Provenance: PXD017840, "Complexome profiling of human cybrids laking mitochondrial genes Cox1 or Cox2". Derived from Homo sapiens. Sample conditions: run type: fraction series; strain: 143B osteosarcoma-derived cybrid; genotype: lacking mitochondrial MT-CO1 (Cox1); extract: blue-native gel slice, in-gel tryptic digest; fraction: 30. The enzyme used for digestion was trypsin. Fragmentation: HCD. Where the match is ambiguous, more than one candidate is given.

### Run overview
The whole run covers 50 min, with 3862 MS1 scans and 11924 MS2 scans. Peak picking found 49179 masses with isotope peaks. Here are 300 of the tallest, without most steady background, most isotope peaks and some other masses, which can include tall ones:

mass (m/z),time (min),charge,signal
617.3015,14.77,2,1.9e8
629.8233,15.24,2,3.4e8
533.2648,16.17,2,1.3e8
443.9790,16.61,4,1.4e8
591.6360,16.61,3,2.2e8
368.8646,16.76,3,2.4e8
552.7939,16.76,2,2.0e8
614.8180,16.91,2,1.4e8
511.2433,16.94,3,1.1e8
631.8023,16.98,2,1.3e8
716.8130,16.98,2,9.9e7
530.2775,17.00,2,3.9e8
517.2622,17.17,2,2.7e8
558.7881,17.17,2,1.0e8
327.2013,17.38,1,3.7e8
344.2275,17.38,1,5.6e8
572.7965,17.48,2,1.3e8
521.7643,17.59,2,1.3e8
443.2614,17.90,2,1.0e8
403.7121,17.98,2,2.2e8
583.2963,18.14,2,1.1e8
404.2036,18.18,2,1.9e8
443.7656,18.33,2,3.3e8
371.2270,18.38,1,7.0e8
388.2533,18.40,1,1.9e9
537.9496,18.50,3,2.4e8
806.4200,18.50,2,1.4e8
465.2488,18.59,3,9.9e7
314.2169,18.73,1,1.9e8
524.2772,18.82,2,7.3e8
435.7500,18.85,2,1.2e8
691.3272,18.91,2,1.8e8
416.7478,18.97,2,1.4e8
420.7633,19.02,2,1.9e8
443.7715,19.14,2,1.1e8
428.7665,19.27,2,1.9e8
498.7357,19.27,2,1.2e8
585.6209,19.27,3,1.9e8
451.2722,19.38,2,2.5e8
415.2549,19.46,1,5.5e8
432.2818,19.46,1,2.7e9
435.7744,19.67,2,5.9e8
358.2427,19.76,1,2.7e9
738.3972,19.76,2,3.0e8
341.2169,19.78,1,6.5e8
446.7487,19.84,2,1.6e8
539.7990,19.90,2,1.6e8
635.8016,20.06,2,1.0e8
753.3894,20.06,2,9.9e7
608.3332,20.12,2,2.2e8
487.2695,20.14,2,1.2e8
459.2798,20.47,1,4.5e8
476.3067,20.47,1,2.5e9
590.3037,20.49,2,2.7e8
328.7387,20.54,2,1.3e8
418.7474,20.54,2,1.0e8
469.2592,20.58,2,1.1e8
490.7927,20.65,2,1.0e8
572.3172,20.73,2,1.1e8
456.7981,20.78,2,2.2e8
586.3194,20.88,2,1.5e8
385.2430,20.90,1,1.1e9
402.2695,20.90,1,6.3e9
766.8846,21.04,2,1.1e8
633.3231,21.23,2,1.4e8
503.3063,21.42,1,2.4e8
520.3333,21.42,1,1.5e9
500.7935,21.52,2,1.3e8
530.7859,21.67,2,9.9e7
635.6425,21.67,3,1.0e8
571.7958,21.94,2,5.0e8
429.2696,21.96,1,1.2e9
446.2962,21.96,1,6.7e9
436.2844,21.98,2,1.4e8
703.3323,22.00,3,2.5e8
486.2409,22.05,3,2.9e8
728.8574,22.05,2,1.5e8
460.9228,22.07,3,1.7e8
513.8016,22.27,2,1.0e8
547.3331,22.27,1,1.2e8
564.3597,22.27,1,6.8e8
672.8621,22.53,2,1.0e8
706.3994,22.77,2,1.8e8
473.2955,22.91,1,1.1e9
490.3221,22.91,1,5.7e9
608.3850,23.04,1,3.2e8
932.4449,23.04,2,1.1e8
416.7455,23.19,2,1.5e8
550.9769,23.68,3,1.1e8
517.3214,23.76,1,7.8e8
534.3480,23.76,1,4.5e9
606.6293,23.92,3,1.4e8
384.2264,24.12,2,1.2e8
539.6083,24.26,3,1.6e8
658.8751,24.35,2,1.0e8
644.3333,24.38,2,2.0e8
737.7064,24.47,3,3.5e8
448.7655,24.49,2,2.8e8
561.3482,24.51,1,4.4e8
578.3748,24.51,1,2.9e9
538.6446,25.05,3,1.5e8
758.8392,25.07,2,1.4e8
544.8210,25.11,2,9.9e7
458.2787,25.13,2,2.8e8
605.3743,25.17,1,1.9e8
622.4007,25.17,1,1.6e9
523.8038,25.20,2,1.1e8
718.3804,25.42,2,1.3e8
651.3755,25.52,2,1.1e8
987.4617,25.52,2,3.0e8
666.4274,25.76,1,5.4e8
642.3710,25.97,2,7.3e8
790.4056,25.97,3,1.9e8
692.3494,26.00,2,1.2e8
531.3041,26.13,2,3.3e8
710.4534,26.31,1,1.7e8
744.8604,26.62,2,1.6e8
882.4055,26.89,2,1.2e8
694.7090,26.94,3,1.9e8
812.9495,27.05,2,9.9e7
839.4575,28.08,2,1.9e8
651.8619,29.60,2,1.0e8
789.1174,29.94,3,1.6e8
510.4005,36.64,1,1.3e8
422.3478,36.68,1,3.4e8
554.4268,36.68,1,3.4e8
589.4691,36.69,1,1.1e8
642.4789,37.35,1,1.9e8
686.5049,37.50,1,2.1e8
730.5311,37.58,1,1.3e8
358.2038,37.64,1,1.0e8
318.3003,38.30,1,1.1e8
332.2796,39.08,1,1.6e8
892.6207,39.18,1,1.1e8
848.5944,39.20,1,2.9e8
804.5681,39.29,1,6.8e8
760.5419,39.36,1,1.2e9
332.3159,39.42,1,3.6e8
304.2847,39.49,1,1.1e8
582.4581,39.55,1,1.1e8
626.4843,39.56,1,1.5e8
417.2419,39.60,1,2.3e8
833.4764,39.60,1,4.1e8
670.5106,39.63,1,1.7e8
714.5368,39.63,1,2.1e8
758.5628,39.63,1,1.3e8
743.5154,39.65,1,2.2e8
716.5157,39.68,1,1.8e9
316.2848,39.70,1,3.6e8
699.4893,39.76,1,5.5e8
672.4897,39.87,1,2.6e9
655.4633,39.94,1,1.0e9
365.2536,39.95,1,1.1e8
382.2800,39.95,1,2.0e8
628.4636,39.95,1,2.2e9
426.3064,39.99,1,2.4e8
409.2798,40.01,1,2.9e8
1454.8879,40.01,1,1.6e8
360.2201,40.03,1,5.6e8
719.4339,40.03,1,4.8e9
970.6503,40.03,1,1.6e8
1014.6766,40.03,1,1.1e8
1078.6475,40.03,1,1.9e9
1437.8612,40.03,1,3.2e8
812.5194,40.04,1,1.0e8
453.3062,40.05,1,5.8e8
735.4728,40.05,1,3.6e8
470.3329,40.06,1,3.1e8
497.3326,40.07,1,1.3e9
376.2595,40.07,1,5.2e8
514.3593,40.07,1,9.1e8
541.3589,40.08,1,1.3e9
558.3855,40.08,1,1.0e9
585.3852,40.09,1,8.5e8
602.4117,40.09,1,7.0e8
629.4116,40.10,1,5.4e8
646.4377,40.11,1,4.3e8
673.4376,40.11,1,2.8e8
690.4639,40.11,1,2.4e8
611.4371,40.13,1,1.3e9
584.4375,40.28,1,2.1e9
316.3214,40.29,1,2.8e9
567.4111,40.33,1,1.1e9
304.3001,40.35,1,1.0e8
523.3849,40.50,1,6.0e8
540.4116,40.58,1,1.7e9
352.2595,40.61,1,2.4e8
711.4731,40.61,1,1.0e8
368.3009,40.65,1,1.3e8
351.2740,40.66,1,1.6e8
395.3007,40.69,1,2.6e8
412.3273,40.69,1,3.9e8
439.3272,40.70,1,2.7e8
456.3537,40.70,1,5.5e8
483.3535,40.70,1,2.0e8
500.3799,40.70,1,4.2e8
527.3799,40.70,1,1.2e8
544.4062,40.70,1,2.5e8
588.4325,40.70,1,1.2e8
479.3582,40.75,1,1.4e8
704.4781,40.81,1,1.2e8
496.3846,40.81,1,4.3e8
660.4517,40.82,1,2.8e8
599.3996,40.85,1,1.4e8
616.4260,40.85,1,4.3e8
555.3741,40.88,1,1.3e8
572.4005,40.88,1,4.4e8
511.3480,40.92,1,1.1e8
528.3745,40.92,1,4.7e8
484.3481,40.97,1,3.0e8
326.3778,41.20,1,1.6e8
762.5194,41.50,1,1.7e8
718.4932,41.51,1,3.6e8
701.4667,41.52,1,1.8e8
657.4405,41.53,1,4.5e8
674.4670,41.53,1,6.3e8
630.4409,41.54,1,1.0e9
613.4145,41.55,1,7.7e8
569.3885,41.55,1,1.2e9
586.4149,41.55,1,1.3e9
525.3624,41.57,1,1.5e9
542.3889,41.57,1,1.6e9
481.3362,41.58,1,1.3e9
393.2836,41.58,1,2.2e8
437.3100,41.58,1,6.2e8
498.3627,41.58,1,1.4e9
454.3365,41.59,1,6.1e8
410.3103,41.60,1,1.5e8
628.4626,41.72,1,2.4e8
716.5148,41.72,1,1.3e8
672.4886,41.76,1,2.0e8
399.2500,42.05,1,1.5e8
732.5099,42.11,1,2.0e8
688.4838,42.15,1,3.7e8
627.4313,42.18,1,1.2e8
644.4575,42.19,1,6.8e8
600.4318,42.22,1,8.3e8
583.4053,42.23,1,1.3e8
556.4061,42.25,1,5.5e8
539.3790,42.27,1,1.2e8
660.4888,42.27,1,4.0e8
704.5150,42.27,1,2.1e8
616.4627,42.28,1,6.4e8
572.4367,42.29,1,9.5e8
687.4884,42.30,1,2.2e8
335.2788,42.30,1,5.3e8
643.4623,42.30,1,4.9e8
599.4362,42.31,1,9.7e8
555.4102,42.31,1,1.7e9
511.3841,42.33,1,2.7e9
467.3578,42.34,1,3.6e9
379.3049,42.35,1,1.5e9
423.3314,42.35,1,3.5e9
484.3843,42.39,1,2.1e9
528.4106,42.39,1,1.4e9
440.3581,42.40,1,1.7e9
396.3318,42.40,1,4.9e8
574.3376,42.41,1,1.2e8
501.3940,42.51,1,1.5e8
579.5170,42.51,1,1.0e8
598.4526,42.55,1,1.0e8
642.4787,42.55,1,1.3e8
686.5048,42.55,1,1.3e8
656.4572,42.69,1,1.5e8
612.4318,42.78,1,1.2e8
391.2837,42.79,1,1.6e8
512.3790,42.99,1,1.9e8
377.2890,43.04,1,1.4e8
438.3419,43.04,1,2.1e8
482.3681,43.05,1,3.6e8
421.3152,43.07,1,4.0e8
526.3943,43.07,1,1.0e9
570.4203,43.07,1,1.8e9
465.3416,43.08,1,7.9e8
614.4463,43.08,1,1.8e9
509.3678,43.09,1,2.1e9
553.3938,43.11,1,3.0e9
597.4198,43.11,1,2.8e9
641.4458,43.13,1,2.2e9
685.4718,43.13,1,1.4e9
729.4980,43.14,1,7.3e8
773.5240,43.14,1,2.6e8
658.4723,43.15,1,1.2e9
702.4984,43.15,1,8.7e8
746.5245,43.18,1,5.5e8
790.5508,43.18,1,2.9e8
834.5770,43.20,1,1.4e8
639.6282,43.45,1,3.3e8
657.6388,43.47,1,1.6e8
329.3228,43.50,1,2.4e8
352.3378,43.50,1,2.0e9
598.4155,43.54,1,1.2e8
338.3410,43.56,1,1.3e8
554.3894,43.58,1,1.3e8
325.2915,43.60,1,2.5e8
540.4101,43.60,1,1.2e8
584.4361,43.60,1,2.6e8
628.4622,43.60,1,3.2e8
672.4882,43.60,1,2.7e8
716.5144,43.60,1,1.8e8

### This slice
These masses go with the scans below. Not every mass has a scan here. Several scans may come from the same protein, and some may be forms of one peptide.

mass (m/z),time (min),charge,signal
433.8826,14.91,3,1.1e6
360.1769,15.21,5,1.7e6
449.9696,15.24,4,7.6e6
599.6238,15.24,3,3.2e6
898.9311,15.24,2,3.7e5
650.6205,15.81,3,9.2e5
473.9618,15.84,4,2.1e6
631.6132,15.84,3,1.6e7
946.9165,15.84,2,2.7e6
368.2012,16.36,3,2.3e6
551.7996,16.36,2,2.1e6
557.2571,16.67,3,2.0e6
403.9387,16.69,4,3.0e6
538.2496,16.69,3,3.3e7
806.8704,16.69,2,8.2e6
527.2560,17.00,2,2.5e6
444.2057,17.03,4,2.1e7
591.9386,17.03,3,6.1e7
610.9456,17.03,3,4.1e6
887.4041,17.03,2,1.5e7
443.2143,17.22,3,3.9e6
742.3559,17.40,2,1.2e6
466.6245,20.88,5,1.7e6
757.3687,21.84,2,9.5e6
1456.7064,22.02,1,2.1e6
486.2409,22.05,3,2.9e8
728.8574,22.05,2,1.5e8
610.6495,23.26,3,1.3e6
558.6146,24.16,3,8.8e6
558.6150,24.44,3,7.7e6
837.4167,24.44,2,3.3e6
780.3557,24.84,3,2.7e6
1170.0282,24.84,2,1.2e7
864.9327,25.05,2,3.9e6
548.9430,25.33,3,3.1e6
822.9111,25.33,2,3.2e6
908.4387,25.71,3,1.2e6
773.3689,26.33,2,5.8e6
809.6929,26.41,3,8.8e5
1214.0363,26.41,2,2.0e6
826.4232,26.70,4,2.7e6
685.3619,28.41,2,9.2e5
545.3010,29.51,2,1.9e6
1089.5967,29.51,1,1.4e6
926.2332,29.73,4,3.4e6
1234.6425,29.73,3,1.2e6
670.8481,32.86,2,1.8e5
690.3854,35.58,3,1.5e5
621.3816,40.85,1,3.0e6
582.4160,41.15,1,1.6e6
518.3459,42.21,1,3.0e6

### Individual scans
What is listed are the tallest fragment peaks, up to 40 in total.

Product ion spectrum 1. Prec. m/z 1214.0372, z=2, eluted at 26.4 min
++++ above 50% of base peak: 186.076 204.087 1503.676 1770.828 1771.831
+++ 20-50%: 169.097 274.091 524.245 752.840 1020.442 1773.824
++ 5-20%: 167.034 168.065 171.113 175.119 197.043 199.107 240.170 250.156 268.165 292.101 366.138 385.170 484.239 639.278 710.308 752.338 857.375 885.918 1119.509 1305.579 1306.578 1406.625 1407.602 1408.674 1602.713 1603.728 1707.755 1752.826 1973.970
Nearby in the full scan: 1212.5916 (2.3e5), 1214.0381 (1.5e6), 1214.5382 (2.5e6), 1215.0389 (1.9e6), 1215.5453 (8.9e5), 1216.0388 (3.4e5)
Peptide matches:
* APVPTGEVYFADSFDR with O-linked sugar of composition HexNAc1Hex1NeuAc1 (+656.228 Da); the site is not settled (high, 90%)
Source protein: Calnexin (CANX, P27824)
Interpreted peaks:
oxonium HexNAc-2H2O	168.07
b2	169.10
internal-PT-CO	171.11
y1	175.12
oxonium HexNAc-H2O	186.08
internal-PT	199.11
oxonium HexNAc	204.09
a3	240.17
b3-H2O	250.16
b3	268.17
oxonium NeuAc-H2O	274.09
oxonium NeuAc	292.10
oxonium HexHexNAc	366.14
internal-PTGE	385.17
internal-PTGEV	484.24
y4	524.25
y5	639.28
y6	710.31
y13++	752.34
y13++ isotope	752.84
y7	857.38
Y0++	885.92
y8	1020.44
y9	1119.51
y11	1305.58
y11 isotope	1306.58
y12	1406.63
y13	1503.68
Y0	1770.83
Y0 isotope	1771.83

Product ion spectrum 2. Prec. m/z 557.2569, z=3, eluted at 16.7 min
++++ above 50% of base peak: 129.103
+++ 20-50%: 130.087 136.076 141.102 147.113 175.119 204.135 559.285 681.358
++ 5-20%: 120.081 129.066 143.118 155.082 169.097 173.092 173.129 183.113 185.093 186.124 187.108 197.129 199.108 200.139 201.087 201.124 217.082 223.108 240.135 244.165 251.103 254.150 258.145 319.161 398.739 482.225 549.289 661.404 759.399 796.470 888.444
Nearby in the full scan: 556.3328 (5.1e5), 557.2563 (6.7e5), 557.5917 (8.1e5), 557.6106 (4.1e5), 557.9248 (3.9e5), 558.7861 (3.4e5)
Peptide matches: unidentified

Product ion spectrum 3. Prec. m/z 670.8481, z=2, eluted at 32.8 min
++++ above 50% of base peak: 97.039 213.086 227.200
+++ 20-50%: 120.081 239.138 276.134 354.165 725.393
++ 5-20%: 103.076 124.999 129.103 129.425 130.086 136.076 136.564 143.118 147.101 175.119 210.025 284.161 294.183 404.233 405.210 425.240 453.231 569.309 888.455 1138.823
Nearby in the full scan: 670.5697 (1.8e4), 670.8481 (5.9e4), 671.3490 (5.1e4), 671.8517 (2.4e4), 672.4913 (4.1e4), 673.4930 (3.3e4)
Peptide matches:
* [+27.9949]-LPDVYGVFQFK (high, 90%)
Source protein: Dolichyl-diphosphooligosaccharide--protein glycosyltransferase 48 kDa subunit (DDOST, P39656)
Interpreted peaks:
imm F	120.08
y1-H2O	129.10
y1-NH3	130.09
imm Y	136.08
b2	239.14
y2	294.18
b3	354.17
y3-NH3	405.21
a4	425.24
b4	453.23
y4	569.31
y6	725.39
y7	888.46

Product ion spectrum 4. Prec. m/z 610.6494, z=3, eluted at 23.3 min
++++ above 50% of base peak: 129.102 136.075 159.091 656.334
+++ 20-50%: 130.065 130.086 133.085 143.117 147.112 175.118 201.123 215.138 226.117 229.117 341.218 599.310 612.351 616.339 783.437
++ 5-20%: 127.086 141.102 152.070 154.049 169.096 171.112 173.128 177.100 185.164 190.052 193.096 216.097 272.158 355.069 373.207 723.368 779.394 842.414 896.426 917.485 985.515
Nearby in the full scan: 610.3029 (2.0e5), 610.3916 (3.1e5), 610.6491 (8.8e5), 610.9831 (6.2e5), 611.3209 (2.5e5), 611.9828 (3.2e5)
Peptide matches:
* [+57.0215]-RIVDDWANDGWGLKK (very low, 15%)
* RIVD[+57.0215]DWANDGWGLKK (very low, 10%)
* RIVDD[+57.0215]WANDGWGLKK (very low, 10%)
Too few site-determining ions to place the modification firmly.
Source protein: Calnexin (CANX, P27824), if the peptide is right
Interpreted peaks (best match):
y1-H2O	129.10
y1-NH3	130.09
y1	147.11
imm W	159.09
b5	656.33
b6	842.41
b7-NH3	896.43
y8	917.49

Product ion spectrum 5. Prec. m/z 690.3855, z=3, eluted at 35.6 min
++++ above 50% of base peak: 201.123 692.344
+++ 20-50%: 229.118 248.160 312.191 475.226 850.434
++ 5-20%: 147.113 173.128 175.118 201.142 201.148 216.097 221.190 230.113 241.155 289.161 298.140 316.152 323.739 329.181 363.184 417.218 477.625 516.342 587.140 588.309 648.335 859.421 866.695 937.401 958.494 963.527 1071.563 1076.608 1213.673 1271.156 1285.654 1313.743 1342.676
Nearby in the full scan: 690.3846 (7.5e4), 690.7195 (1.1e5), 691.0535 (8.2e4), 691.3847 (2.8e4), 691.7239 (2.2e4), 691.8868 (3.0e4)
Peptide matches:
* DLSLSQLVHLIYVIGENR (very high, 99%)
Source protein: FAST kinase domain-containing protein 5, mitochondrial (FASTKD5, Q7L8L6)
Interpreted peaks:
y1	175.12
a2	201.12
internal-SQ	216.10
b2	229.12
y2	289.16
b3-H2O	298.14
b3	316.15
internal-LSQ	329.18
y4	475.23
y5	588.31
y7	850.43
y8	963.53
y9	1076.61
y10	1213.67

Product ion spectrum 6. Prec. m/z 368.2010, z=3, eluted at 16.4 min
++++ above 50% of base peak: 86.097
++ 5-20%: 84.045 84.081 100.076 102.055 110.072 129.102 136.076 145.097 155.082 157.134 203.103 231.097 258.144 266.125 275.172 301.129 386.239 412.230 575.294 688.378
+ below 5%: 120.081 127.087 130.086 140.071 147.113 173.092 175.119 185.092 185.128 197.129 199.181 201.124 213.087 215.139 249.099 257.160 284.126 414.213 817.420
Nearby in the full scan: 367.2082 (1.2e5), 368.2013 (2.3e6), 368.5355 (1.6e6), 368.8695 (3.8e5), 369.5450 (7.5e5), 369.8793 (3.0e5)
Peptide matches:
* LATELYHQK (very high, 99%)
Source protein: Glutamine--fructose-6-phosphate aminotransferase [isomerizing] 1 (GFPT1, Q06210)
Interpreted peaks:
imm E-H2O	84.05
imm K-NH3	84.08
imm L/I	86.10
imm E	102.06
imm H	110.07
y1-H2O	129.10
y1-NH3	130.09
imm Y	136.08
internal-AT-CO	145.10
y1	147.11
internal-AT-H2O	155.08
a2	157.13
internal-AT	173.09
b2	185.13
internal-TE-CO	203.10
internal-TE-H2O	213.09
internal-TE	231.10
y2-H2O	257.16
y2-NH3	258.14
internal-HQ	266.13
y2	275.17
internal-YH	301.13
y3	412.23
internal-LYH	414.21
y4	575.29
y5	688.38
y6	817.42

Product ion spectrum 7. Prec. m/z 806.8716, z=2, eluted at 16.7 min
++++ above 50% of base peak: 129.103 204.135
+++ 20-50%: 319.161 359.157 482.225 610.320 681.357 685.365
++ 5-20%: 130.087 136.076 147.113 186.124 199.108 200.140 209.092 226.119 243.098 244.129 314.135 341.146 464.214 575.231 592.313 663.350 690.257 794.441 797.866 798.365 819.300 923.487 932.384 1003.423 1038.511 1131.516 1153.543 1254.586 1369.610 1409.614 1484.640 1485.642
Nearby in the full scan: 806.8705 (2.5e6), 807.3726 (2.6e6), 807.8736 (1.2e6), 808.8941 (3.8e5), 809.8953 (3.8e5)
Peptide matches:
* KDDTDDEIAKYDGK (very high, 99%)
Source protein: Calnexin (CANX, P27824)
Interpreted peaks:
y1-H2O	129.10
y1-NH3	130.09
imm Y	136.08
y1	147.11
y2-H2O	186.12
internal-AK	200.14
y2	204.14
b2-H2O	226.12
b2	244.13
y3	319.16
b3-H2O	341.15
b3	359.16
y4-H2O	464.21
y4	482.23
b5	575.23
y5-H2O	592.31
y5	610.32
y6-H2O	663.35
y6	681.36
b6	690.26
y7	794.44
precursor-H2O++	797.87
precursor-NH3++	798.37
b7	819.30
y8	923.49
b8	932.38
b9	1003.42
y9	1038.51
b10	1131.52
y10	1153.54
y11	1254.59
y12	1369.61
b12	1409.61
y13	1484.64
y13 isotope	1485.64

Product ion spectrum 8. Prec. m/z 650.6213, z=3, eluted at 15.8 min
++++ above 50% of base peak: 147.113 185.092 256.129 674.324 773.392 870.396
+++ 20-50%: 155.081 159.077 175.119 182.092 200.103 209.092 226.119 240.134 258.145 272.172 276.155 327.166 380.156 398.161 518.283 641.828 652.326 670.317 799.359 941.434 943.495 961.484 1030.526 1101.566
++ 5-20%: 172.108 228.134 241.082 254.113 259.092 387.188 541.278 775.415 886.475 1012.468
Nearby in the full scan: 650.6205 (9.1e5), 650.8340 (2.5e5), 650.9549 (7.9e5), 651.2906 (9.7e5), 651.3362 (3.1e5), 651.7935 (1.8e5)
Peptide matches: no peptide assigned

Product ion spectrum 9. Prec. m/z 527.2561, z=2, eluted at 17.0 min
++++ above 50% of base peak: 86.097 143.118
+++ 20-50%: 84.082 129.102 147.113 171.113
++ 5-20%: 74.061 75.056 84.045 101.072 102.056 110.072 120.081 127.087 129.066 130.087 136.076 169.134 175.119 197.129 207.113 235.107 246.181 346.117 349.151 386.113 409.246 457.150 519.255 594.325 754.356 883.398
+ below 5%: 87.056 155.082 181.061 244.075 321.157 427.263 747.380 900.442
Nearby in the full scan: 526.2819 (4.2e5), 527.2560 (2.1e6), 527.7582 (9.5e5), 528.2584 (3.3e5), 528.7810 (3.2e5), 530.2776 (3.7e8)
Peptide matches:
* GIEC[+57.0215]GGAYVK (very high, 99%)
Source protein: Calnexin (CANX, P27824)
Interpreted peaks:
imm E-H2O	84.05
imm K-NH3	84.08
imm L/I	86.10
internal-GA-CO	101.07
imm E	102.06
internal-GA	129.07
y1-H2O	129.10
y1-NH3	130.09
imm Y	136.08
a2	143.12
y1	147.11
b2	171.11
internal-AY-CO	207.11
internal-AY	235.11
y2	246.18
internal-C[+57.0215]GGA	346.12
internal-GGAY	349.15
y3	409.25
y6	594.33
y7	754.36
y8	883.40

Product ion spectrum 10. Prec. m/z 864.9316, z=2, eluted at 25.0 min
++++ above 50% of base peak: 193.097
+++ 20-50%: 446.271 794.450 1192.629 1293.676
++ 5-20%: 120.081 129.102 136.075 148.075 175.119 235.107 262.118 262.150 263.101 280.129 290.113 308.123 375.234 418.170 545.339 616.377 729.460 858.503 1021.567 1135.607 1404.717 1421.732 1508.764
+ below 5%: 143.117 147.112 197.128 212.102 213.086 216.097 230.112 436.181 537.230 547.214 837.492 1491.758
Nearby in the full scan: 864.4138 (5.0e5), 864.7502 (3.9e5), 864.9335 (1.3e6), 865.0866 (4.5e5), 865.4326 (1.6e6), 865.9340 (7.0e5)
Peptide matches:
* [+57.0215]-YSQTGNYELAVALSR (high, 85%)
Source protein: Dolichyl-diphosphooligosaccharide--protein glycosyltransferase 48 kDa subunit (DDOST, P39656)
Interpreted peaks:
imm Y	136.08
y1	175.12
a1	193.10
internal-QT-H2O	212.10
internal-SQ	216.10
internal-QT	230.11
y2	262.15
a2	280.13
b2-H2O	290.11
b2	308.12
y3	375.23
b3-H2O	418.17
b3	436.18
y4	446.27
b4	537.23
y5	545.34
y6	616.38
y7	729.46
y8	858.50
y9	1021.57
y10	1135.61
y11	1192.63
y12	1293.68
y13-NH3	1404.72
y13	1421.73
y14	1508.76

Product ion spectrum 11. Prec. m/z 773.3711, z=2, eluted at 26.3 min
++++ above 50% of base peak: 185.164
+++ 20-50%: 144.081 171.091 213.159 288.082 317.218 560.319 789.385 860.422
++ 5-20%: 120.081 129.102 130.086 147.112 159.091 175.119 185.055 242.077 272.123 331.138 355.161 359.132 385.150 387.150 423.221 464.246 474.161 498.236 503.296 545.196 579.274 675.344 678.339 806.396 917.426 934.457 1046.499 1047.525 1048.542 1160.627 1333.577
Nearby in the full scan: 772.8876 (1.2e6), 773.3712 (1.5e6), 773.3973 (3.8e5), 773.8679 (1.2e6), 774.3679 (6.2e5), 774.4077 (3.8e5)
Peptide matches:
* IVDD[+57.0215]WANDGWGLK (very low, 35%)
* IVD[+57.0215]DWANDGWGLK (very low, 35%)
Too few site-determining ions to place the modification firmly.
Source protein: Calnexin (CANX, P27824), if the peptide is right
Interpreted peaks (best match):
y1-H2O	129.10
y1-NH3	130.09
y1	147.11
imm W	159.09
a2	185.16
b2	213.16
internal-DD[+57.0215]	288.08
y3	317.22
internal-D[+57.0215]W-CO	331.14
internal-D[+57.0215]W	359.13
internal-VDD[+57.0215]	387.15
internal-DD[+57.0215]W	474.16
y4	503.30
internal-DD[+57.0215]WA	545.20
y5	560.32
y6	675.34
y7	789.39
y8	860.42
y9	1046.50
y11	1333.58

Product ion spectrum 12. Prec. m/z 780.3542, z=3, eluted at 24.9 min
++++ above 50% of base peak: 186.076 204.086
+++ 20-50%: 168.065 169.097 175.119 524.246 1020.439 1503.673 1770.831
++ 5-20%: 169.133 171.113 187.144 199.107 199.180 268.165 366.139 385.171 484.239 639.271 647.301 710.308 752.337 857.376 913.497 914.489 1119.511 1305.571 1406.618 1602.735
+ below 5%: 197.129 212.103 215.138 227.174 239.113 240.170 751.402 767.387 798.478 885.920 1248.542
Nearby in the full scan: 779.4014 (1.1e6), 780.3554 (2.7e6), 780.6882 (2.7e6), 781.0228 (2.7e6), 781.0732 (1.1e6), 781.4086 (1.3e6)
Peptide matches:
* APVPTGEVYFADSFDR with O-linked sugar of composition HexNAc2Hex1 (+568.212 Da) (unlocalised) (high, 90%)
Source protein: Calnexin (CANX, P27824)
Interpreted peaks:
oxonium HexNAc-2H2O	168.07
b2	169.10
internal-PV-CO	169.13
internal-PT-CO	171.11
y1	175.12
oxonium HexNAc-H2O	186.08
internal-PV	197.13
internal-PT	199.11
oxonium HexNAc	204.09
a3	240.17
b3	268.17
oxonium HexHexNAc	366.14
internal-PTGE	385.17
internal-PTGEV	484.24
y4	524.25
y5	639.27
internal-PTGEVY	647.30
y6	710.31
b8	751.40
y13++	752.34
y7	857.38
Y0++	885.92
y8	1020.44
y9	1119.51
y10	1248.54
y11	1305.57
y12	1406.62
y13	1503.67
y14	1602.74
Y0	1770.83

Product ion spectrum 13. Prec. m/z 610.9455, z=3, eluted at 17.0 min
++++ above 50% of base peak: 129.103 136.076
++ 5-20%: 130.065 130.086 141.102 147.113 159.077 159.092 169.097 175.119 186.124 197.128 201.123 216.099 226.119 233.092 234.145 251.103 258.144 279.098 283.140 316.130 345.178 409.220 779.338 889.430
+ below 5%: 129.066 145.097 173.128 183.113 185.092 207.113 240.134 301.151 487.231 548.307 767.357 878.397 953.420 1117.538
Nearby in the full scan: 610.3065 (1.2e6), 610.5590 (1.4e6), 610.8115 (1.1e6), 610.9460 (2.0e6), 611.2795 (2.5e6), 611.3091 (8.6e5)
Peptide matches:
* YDGKWEVE[+57.0215]EM[+15.9949]KESK (very low, 30%)
Source protein: Calnexin (CANX, P27824), if the peptide is right
Interpreted peaks:
y1-H2O	129.10
y1-NH3	130.09
imm Y	136.08
y1	147.11
imm W	159.09
internal-GK	186.12
y2	234.15
internal-KE-H2O	240.13
a2	251.10
internal-KE	258.14
b2	279.10
internal-DGK	301.15
internal-WE	316.13
y3-H2O	345.18
internal-DGKW	487.23
y6	767.36
b6	779.34
b7	878.40
y7-CH4SO	889.43
y7	953.42
y9-CH4SO	1117.54

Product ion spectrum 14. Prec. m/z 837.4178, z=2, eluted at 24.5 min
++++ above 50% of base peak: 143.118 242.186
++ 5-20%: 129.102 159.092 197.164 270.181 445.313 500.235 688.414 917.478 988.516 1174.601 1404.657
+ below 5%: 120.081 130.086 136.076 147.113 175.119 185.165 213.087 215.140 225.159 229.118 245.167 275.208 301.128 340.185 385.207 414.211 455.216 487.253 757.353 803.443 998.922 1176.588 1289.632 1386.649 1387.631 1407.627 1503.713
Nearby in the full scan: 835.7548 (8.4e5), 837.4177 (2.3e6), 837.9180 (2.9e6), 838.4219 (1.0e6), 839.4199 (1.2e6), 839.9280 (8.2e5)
Peptide matches:
* [+57.0215]-IVDDWANDGWGLKK (moderate, 75%)
Source protein: Calnexin (CANX, P27824), if the peptide is right
Interpreted peaks:
y1-H2O	129.10
y1-NH3	130.09
a1	143.12
y1	147.11
imm W	159.09
a2	242.19
b2	270.18
y2	275.21
internal-GWG	301.13
b3	385.21
internal-GWGL	414.21
y4	445.31
b4	500.24
y6	688.41
b6	757.35
y7	803.44
y8	917.48
y9	988.52
y10	1174.60
y11	1289.63
y12-H2O	1386.65
y12-NH3	1387.63
y12	1404.66
y13	1503.71

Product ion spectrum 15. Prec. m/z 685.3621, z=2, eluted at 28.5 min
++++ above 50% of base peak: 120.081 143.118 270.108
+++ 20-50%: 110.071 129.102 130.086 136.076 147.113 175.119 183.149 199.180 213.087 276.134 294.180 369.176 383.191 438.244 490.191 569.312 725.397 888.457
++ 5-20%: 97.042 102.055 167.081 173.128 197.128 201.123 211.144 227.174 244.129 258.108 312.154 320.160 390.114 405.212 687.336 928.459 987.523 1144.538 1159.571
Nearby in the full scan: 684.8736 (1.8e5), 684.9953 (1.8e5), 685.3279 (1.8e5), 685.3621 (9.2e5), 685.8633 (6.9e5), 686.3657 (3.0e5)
Compared with scan 3, this peptide measures about 29.03 Da heavier. Shared peaks include scan 3's y2, y4, y6 and y7. Moved by the same mass: scan 3's b3 to 383.19.
Peptide matches:
* LPD[+57.0215]VYGVFQFK (high, 90%)
Source protein: Dolichyl-diphosphooligosaccharide--protein glycosyltransferase 48 kDa subunit (DDOST, P39656)
Interpreted peaks:
imm F	120.08
y1-H2O	129.10
y1-NH3	130.09
imm Y	136.08
y1	147.11
a2	183.15
b2	211.14
internal-PD[+57.0215]	270.11
internal-FQ	276.13
y2	294.18
internal-VYG	320.16
internal-PD[+57.0215]V	369.18
b3	383.19
y3-NH3	405.21
y4	569.31
y6	725.40
y7	888.46
y8	987.52
y9	1159.57

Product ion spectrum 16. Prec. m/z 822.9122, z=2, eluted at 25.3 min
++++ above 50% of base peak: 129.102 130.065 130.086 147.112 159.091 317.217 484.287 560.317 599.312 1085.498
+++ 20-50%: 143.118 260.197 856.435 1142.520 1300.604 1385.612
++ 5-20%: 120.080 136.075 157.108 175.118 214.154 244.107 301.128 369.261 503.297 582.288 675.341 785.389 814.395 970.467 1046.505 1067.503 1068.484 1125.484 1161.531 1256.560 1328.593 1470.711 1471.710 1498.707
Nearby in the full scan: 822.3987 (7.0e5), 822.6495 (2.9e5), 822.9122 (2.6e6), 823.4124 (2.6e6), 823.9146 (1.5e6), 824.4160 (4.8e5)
Peptide matches:
* RIVDDWANDGWGLK (very high, 99%)
Source protein: Calnexin (CANX, P27824)
Interpreted peaks:
y1-H2O	129.10
y1-NH3	130.09
y1	147.11
imm W	159.09
internal-GW	244.11
y2	260.20
internal-GWG	301.13
y3	317.22
b3	369.26
b4	484.29
y4	503.30
y5	560.32
b5-NH3	582.29
b5	599.31
y6	675.34
b6	785.39
precursor-NH3++	814.40
b7	856.44
b8	970.47
y9	1046.51
b9	1085.50
b10-NH3	1125.48
b10	1142.52
y10	1161.53
a11	1300.60
b11	1328.59
b12	1385.61
y13-H2O	1470.71
y13-H2O isotope	1471.71
b13	1498.71

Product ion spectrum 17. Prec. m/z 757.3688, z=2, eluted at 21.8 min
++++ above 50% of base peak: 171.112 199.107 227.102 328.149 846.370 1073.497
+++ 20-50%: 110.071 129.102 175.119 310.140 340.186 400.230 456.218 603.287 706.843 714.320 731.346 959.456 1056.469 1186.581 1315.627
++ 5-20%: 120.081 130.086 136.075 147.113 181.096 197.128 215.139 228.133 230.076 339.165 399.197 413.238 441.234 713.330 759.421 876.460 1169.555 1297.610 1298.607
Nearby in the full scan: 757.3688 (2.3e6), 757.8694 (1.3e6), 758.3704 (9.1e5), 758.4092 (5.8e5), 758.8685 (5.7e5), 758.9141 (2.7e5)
Peptide matches:
* TPELNLDQFH[+57.0215]DK (low, 40%)
* TPELNLDQFHD[+57.0215]K (very low, 30%)
Too few site-determining ions to place the modification firmly.
Source protein: Calnexin (CANX, P27824), if the peptide is right
Interpreted peaks (best match):
imm H	110.07
imm F	120.08
y1-H2O	129.10
y1-NH3	130.09
y1	147.11
a2	171.11
b2-H2O	181.10
b2	199.11
internal-PE	227.10
internal-LN	228.13
b3-H2O	310.14
b3	328.15
internal-PEL	340.19
a4	413.24
b4	441.23
y3	456.22
y4	603.29
y11++	706.84
y5-H2O	713.33
y5-NH3	714.32
y5	731.35
y6	846.37
y7	959.46
y8-NH3	1056.47
y8	1073.50
y9-NH3	1169.56
y9	1186.58
y10-H2O	1297.61
y10-NH3	1298.61
y10	1315.63

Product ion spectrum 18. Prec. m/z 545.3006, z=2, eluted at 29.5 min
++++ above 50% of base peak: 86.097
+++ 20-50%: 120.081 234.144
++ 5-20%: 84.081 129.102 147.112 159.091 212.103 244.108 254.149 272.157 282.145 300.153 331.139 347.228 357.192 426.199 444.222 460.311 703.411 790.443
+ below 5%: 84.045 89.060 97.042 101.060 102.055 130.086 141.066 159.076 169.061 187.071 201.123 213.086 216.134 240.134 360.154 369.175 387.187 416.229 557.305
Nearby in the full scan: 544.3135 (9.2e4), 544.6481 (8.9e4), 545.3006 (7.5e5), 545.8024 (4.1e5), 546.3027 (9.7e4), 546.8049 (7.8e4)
Peptide matches:
* [+27.9949]-GTLSGWILSK (high, 85%)
Source protein: Calnexin (CANX, P27824)
Interpreted peaks:
imm K-NH3	84.08
imm L/I	86.10
y1-H2O	129.10
y1-NH3	130.09
y1	147.11
a2	159.08
imm W	159.09
b2-H2O	169.06
b2	187.07
internal-LS	201.12
y2-H2O	216.13
y2	234.14
internal-GW	244.11
a3	272.16
b3-H2O	282.15
b3	300.15
internal-SGW	331.14
y3	347.23
internal-GWI	357.19
b4-H2O	369.18
b4	387.19
b5-H2O	426.20
internal-LSGW	444.22
y4	460.31
y6	703.41
y7	790.44

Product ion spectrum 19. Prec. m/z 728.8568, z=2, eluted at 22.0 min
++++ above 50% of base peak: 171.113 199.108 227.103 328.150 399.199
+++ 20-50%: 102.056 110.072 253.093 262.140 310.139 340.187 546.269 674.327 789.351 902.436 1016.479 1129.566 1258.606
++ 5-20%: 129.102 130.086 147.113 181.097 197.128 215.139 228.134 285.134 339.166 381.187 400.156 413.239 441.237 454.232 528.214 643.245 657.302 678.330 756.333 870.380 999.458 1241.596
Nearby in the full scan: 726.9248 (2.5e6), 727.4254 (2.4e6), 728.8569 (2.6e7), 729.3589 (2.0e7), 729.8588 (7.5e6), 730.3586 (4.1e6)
Peptide matches:
* TPELNLDQFHDK (very high, 99%)
Source protein: Calnexin (CANX, P27824)
Interpreted peaks:
imm E	102.06
imm H	110.07
y1-H2O	129.10
y1-NH3	130.09
y1	147.11
a2	171.11
b2-H2O	181.10
b2	199.11
internal-PE	227.10
internal-LN	228.13
internal-HD	253.09
y2	262.14
internal-FH	285.13
b3-H2O	310.14
b3	328.15
internal-PEL	340.19
y3-H2O	381.19
y3	399.20
a4	413.24
b4	441.24
internal-PELN	454.23
y4	546.27
y5-NH3	657.30
y5	674.33
y11++	678.33
y6	789.35
y7	902.44
y8-NH3	999.46
y8	1016.48
y9	1129.57
y10	1258.61

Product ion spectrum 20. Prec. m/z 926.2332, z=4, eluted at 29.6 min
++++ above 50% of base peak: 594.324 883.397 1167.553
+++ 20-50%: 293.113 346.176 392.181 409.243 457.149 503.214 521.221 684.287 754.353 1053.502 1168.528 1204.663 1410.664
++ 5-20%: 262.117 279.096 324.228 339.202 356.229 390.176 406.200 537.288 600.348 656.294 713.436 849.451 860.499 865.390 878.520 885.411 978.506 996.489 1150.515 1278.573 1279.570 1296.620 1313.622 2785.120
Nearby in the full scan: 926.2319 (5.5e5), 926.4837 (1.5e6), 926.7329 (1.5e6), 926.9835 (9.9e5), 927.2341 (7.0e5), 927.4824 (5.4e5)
Against scan 9, the neutral mass is about 2648.41 Da heavier. Shared peaks include scan 9's y3, y6, y7 and y8.
Peptide matches:
* LNKPFLFDTKPLIVQYEVNFQNGIEC[+57.0215]GGAYVK (high, 90%)
Source protein: Calnexin (CANX, P27824)
Interpreted peaks:
internal-NF	262.12
internal-YE	293.11
internal-PLI	324.23
b3-NH3	339.20
b3	356.23
internal-NFQ	390.18
internal-YEV	392.18
y3	409.24
y6	594.32
b5	600.35
b6	713.44
y7	754.35
b7	860.50
y8-H2O	865.39
y8	883.40
y9	996.49
y10	1053.50
y11-NH3	1150.52
y11	1167.55
b10	1204.66
y12-NH3	1278.57
y12-NH3 isotope	1279.57

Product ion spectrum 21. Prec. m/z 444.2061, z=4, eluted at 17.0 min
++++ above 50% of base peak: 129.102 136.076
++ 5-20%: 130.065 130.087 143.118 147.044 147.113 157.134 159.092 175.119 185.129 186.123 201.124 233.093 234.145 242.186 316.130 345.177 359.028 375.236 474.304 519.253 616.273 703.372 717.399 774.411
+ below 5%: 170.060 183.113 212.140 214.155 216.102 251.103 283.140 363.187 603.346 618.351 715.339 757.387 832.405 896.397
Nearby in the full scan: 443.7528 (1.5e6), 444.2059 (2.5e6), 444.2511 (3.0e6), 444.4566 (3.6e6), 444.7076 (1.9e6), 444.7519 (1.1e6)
Peptide matches:
* YDGKWEVEEM[+15.9949]KESK (high, 90%)
Source protein: Calnexin (CANX, P27824)
Interpreted peaks:
y1-H2O	129.10
y1-NH3	130.09
imm Y	136.08
y1	147.11
imm W	159.09
y2	234.15
a2	251.10
y3-H2O	345.18
y3	363.19
y7-CH4SO	832.41
y7	896.40

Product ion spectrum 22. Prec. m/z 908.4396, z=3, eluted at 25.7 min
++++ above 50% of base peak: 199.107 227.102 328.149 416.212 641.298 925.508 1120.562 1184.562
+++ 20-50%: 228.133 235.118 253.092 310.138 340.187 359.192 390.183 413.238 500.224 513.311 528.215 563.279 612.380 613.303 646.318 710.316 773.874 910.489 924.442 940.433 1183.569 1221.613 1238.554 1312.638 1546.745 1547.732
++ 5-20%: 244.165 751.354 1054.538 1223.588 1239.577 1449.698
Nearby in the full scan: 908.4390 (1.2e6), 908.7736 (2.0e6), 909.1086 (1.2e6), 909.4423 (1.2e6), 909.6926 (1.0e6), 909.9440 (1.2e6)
Peptide matches:
* TPELNLDQFHDKTPYTIM[+15.9949]FGPDK (high, 90%)
Source protein: Calnexin (CANX, P27824)
Interpreted peaks:
b2	199.11
b3-H2O	310.14
b3	328.15
internal-PEL	340.19
y3	359.19
y4	416.21
internal-DQFH	528.22
y5	563.28
y6-CH4SO	646.32
y6	710.32
y8	924.44
y10-CH4SO	1120.56
y10	1184.56
y11-CH4SO	1221.61

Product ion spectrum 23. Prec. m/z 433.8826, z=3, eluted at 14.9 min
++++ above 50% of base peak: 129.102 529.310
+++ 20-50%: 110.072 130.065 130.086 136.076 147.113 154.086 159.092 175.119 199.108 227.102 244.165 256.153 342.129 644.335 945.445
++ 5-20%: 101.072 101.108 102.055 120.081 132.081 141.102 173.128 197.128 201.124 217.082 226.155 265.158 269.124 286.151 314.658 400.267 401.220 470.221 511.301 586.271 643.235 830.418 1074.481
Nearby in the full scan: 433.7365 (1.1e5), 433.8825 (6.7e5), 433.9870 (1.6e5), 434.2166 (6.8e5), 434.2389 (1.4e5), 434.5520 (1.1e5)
Peptide matches:
* KPEDWDERPK (very high, 99%)
Source protein: Calnexin (CANX, P27824)
Interpreted peaks:
a1	101.11
imm E	102.06
y1-H2O	129.10
y1-NH3	130.09
y1	147.11
imm W	159.09
b2	226.16
b4-NH3++	227.10
y2	244.17
y4-H2O++	256.15
y4++	265.16
internal-ER	286.15
internal-PED	342.13
y3	400.27
b4	470.22
y4-H2O	511.30
y4	529.31
y9++	586.27
internal-PEDWD	643.24
y5	644.34
y6	830.42
y7	945.45
y8	1074.48

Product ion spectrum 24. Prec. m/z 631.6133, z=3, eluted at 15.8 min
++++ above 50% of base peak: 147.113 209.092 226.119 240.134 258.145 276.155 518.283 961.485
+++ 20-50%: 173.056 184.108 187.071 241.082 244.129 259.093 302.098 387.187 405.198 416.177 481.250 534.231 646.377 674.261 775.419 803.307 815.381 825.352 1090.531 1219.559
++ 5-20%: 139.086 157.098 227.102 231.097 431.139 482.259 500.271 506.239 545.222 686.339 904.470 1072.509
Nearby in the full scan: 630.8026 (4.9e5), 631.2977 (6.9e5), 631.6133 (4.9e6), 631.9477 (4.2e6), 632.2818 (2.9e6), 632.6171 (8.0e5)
Peptide matches:
* DKGDEEEEGEEKLEEK (very high, 99%)
Source protein: Calnexin (CANX, P27824)
Interpreted peaks:
y1	147.11
internal-GD	173.06
internal-EG	187.07
b2-H2O	226.12
b2-NH3	227.10
internal-EE-CO	231.10
internal-EE-H2O	241.08
b2	244.13
y2-H2O	258.15
internal-EE	259.09
y2	276.16
internal-GDE	302.10
y3-H2O	387.19
y3	405.20
b4	416.18
internal-GDEE	431.14
y8++	481.25
y4-H2O	500.27
y4	518.28
b5	545.22
y5	646.38
b6	674.26
y6	775.42
b7	803.31
y14++	825.35
y7	904.47
y8	961.49
y9-H2O	1072.51
y9	1090.53
y10	1219.56

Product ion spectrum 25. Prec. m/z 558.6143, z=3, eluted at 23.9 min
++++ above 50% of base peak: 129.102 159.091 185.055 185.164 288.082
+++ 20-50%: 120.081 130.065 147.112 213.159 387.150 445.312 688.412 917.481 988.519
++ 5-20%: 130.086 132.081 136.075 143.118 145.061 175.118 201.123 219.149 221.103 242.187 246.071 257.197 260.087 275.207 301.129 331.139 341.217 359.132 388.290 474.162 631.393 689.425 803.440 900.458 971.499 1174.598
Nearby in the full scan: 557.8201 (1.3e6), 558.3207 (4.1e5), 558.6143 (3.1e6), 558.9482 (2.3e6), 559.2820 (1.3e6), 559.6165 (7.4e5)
Peptide matches:
* IVDD[+57.0215]WANDGWGLKK (very low, 35%)
* IVD[+57.0215]DWANDGWGLKK (very low, 35%)
* [+57.0215]-IVDDWANDGWGLKK (very low, 5%)
Too few site-determining ions to place the modification firmly.
Source protein: Calnexin (CANX, P27824), if the peptide is right
Interpreted peaks (best match):
y1-H2O	129.10
y1-NH3	130.09
y1	147.11
imm W	159.09
a2	185.16
b2	213.16
internal-LK	242.19
y2-H2O	257.20
internal-DD[+57.0215]-CO	260.09
y2	275.21
internal-DD[+57.0215]	288.08
internal-GWG	301.13
internal-D[+57.0215]W-CO	331.14
internal-D[+57.0215]W	359.13
internal-VDD[+57.0215]	387.15
y3	388.29
y4	445.31
internal-DD[+57.0215]W	474.16
y5	631.39
y6	688.41
y7	803.44
y8-NH3	900.46
y8	917.48
y9-NH3	971.50
y9	988.52
y10	1174.60

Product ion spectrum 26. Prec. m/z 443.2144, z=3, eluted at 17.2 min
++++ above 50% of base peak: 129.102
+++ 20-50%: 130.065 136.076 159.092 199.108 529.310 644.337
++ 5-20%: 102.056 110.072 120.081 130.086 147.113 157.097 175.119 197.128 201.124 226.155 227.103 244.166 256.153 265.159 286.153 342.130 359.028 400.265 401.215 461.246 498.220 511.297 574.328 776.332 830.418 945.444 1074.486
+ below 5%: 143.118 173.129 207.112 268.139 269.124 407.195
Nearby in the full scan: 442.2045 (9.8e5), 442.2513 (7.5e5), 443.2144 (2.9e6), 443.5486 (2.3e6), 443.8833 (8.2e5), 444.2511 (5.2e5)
Compared with scan 23, this peptide measures about 28.00 Da heavier. The peaks in common include that scan's y2, y3, y4, y4++, y5, y6, y7 and y8. Moved by the same mass: scan 23's b4 to 498.22.
Peptide matches:
* [+27.9949]-KPEDWDERPK (moderate, 75%)
* K[+27.9949]PEDWDERPK (very low, 15%)
Too few site-determining ions to place the modification firmly.
Source protein: Calnexin (CANX, P27824)
Interpreted peaks (best match):
imm E	102.06
a1	129.10
y1-NH3	130.09
y1	147.11
b1	157.10
imm W	159.09
internal-PE-CO	199.11
a2	226.16
internal-PE	227.10
y2	244.17
y4-H2O++	256.15
y4++	265.16
internal-ER-H2O	268.14
internal-ER	286.15
internal-PED	342.13
y3	400.27
y6-NH3++	407.20
b4	498.22
y4-H2O	511.30
y4	529.31
y5	644.34
y6	830.42
y7	945.44
y8	1074.49

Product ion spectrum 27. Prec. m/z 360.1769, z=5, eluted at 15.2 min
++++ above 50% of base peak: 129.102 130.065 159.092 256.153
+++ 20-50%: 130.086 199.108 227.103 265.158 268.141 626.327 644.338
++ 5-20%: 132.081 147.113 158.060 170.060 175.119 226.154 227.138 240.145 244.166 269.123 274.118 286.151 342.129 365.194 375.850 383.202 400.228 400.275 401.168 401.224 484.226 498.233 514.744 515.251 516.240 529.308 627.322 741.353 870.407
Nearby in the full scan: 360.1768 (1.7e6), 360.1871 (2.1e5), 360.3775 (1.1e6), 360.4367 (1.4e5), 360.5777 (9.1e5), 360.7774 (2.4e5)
Compared with scan 23, the neutral mass is about 497.22 Da heavier. Shared peaks include scan 23's y1, y2, y4, y4++ and y5.
Peptide matches:
* PEDRKPEDWDERPK (very high, 99%)
Source protein: Calnexin (CANX, P27824)
Interpreted peaks:
y1-H2O	129.10
y1-NH3	130.09
y1	147.11
imm W	159.09
a2	199.11
y2-H2O	226.15
b2	227.10
y2-NH3	227.14
y2	244.17
y4-H2O++	256.15
y4++	265.16
internal-ER-H2O	268.14
internal-ER	286.15
b3	342.13
internal-ERP-H2O	365.19
internal-ERP	383.20
internal-DRK	400.23
b8++	484.23
b4	498.23
y4	529.31
b5	626.33
y5	644.34

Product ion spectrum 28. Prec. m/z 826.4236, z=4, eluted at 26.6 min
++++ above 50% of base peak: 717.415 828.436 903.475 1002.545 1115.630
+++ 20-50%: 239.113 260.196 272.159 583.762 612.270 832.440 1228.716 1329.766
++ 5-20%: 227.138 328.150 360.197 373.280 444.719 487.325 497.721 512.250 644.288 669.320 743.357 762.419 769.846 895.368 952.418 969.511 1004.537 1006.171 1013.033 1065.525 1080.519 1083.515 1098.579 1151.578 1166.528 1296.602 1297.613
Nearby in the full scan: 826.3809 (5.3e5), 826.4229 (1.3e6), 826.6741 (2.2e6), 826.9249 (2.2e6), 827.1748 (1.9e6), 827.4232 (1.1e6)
Peptide matches:
* TAVIDHHNYDISD[+57.0215]LGQHTLIVADTENLLK (low, 50%)
* TAVIDHHNYDISDLGQH[+57.0215]TLIVADTENLLK (very low, 10%)
* TAVIDHHNYD[+57.0215]ISDLGQHTLIVADTENLLK (very low, 10%)
Too few site-determining ions to place the modification firmly.
Source protein: Dolichyl-diphosphooligosaccharide--protein glycosyltransferase 48 kDa subunit (DDOST, P39656), if the peptide is right
Interpreted peaks (best match):
internal-HT	239.11
y2	260.20
b3	272.16
y3	373.28
b8++	444.72
y4	487.33
b10++	583.76
y6	717.42
b13++	769.85
y7	832.44
y8	903.48
y9	1002.55
y10	1115.63
b10	1166.53
y11	1228.72
y12	1329.77

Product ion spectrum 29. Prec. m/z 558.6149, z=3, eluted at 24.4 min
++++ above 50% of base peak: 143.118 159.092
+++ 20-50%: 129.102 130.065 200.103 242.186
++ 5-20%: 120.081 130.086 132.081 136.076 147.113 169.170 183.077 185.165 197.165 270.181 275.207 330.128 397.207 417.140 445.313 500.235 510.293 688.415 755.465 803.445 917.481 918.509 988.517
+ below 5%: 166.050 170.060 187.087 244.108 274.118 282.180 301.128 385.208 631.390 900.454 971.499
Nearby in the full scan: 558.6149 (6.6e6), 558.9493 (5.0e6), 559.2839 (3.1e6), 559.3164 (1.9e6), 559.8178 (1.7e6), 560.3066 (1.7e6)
Peptide matches:
* [+57.0215]-IVDDWANDGWGLKK (moderate, 75%)
Source protein: Calnexin (CANX, P27824), if the peptide is right
Interpreted peaks:
y1-H2O	129.10
y1-NH3	130.09
a1	143.12
y1	147.11
imm W	159.09
a2	242.19
internal-GW	244.11
b2	270.18
y2	275.21
internal-GWG	301.13
internal-VDD	330.13
b3	385.21
internal-DDW	417.14
y4	445.31
b4	500.24
y5	631.39
y6	688.42
y7	803.45
y8-NH3	900.45
y8	917.48
y9-NH3	971.50
y9	988.52

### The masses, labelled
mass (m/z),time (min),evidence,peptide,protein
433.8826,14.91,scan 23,KPEDWDERPK,CANX
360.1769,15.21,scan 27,PEDRKPEDWDERPK,CANX
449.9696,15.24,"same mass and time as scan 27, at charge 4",PEDRKPEDWDERPK,CANX
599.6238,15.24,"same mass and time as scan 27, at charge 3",PEDRKPEDWDERPK,CANX
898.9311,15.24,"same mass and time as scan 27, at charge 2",PEDRKPEDWDERPK,CANX
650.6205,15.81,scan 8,not assigned,-
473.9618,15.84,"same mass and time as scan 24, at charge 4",DKGDEEEEGEEKLEEK,CANX
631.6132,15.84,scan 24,DKGDEEEEGEEKLEEK,CANX
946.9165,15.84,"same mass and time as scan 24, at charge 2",DKGDEEEEGEEKLEEK,CANX
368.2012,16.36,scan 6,LATELYHQK,GFPT1
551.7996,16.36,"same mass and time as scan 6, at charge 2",LATELYHQK,GFPT1
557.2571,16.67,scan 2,not assigned,-
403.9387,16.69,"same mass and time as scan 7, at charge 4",KDDTDDEIAKYDGK,CANX
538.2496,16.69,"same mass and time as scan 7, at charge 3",KDDTDDEIAKYDGK,CANX
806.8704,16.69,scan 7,KDDTDDEIAKYDGK,CANX
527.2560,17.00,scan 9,GIEC[+57.0215]GGAYVK,CANX
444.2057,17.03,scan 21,YDGKWEVEEM[+15.9949]KESK,CANX
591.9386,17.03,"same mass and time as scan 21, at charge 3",YDGKWEVEEM[+15.9949]KESK,CANX
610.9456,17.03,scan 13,YDGKWEVE[+57.0215]EM[+15.9949]KESK (only a guess),"CANX, if the peptide is right"
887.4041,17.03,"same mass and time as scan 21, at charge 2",YDGKWEVEEM[+15.9949]KESK,CANX
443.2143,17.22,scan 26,[+27.9949]-KPEDWDERPK (site uncertain),CANX
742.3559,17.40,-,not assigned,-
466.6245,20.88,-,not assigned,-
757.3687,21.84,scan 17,TPELNLDQFH[+57.0215]DK (only a guess),"CANX, if the peptide is right"
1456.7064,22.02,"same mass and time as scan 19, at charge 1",TPELNLDQFHDK,CANX
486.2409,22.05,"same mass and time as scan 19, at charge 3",TPELNLDQFHDK,CANX
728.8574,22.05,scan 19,TPELNLDQFHDK,CANX
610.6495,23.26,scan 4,[+57.0215]-RIVDDWANDGWGLKK (only a guess),"CANX, if the peptide is right"
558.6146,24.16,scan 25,IVDD[+57.0215]WANDGWGLKK (only a guess),"CANX, if the peptide is right"
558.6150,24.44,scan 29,[+57.0215]-IVDDWANDGWGLKK (uncertain),"CANX, if the peptide is right"
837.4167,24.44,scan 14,[+57.0215]-IVDDWANDGWGLKK (uncertain),"CANX, if the peptide is right"
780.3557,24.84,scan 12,APVPTGEVYFADSFDR with O-linked sugar of composition HexNAc2Hex1 (+568.212 Da) (unlocalised),CANX
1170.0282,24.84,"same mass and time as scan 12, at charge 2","APVPTGEVYFADSFDR, carrying O-linked sugar of composition HexNAc2Hex1 (+568.212 Da) at an undetermined site",CANX
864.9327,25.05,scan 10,[+57.0215]-YSQTGNYELAVALSR,DDOST
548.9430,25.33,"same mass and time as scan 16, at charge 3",RIVDDWANDGWGLK,CANX
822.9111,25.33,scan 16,RIVDDWANDGWGLK,CANX
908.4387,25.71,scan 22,TPELNLDQFHDKTPYTIM[+15.9949]FGPDK,CANX
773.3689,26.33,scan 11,IVDD[+57.0215]WANDGWGLK (only a guess),"CANX, if the peptide is right"
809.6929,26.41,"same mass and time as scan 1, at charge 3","APVPTGEVYFADSFDR, carrying O-linked sugar of composition HexNAc1Hex1NeuAc1 (+656.228 Da) at an undetermined site",CANX
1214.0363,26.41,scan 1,APVPTGEVYFADSFDR + O-linked sugar of composition HexNAc1Hex1NeuAc1 (+656.228 Da) (site open),CANX
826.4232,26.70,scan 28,TAVIDHHNYDISD[+57.0215]LGQHTLIVADTENLLK (only a guess),"DDOST, if the peptide is right"
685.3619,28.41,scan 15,LPD[+57.0215]VYGVFQFK,DDOST
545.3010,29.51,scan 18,[+27.9949]-GTLSGWILSK,CANX
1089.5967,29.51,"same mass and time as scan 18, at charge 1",[+27.9949]-GTLSGWILSK,CANX
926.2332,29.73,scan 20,LNKPFLFDTKPLIVQYEVNFQNGIEC[+57.0215]GGAYVK,CANX
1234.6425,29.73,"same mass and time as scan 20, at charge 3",LNKPFLFDTKPLIVQYEVNFQNGIEC[+57.0215]GGAYVK,CANX
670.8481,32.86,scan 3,[+27.9949]-LPDVYGVFQFK,DDOST
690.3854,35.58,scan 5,DLSLSQLVHLIYVIGENR,FASTKD5
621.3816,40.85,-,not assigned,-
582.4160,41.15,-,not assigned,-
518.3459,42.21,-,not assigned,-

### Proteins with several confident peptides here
- Scans 1, 7, 9, 12, 16, 18, 19, 20, 21, 22, 23, 24, 26 and 27: 12 peptides of Calnexin (CANX, P27824). These scans cover residues 62-87, 90-113, 135-166, 171-193, 279-292, 445-458 and 536-551 of its 592 residues. Scans 4, 11, 13, 14, 17, 25 and 29 may belong here too.
- Scans 3, 10 and 15: 2 peptides of Dolichyl-diphosphooligosaccharide--protein glycosyltransferase 48 kDa subunit (DDOST, P39656). These scans cover residues 283-297 and 381-391 of its 456 residues. Scan 28 may belong here too.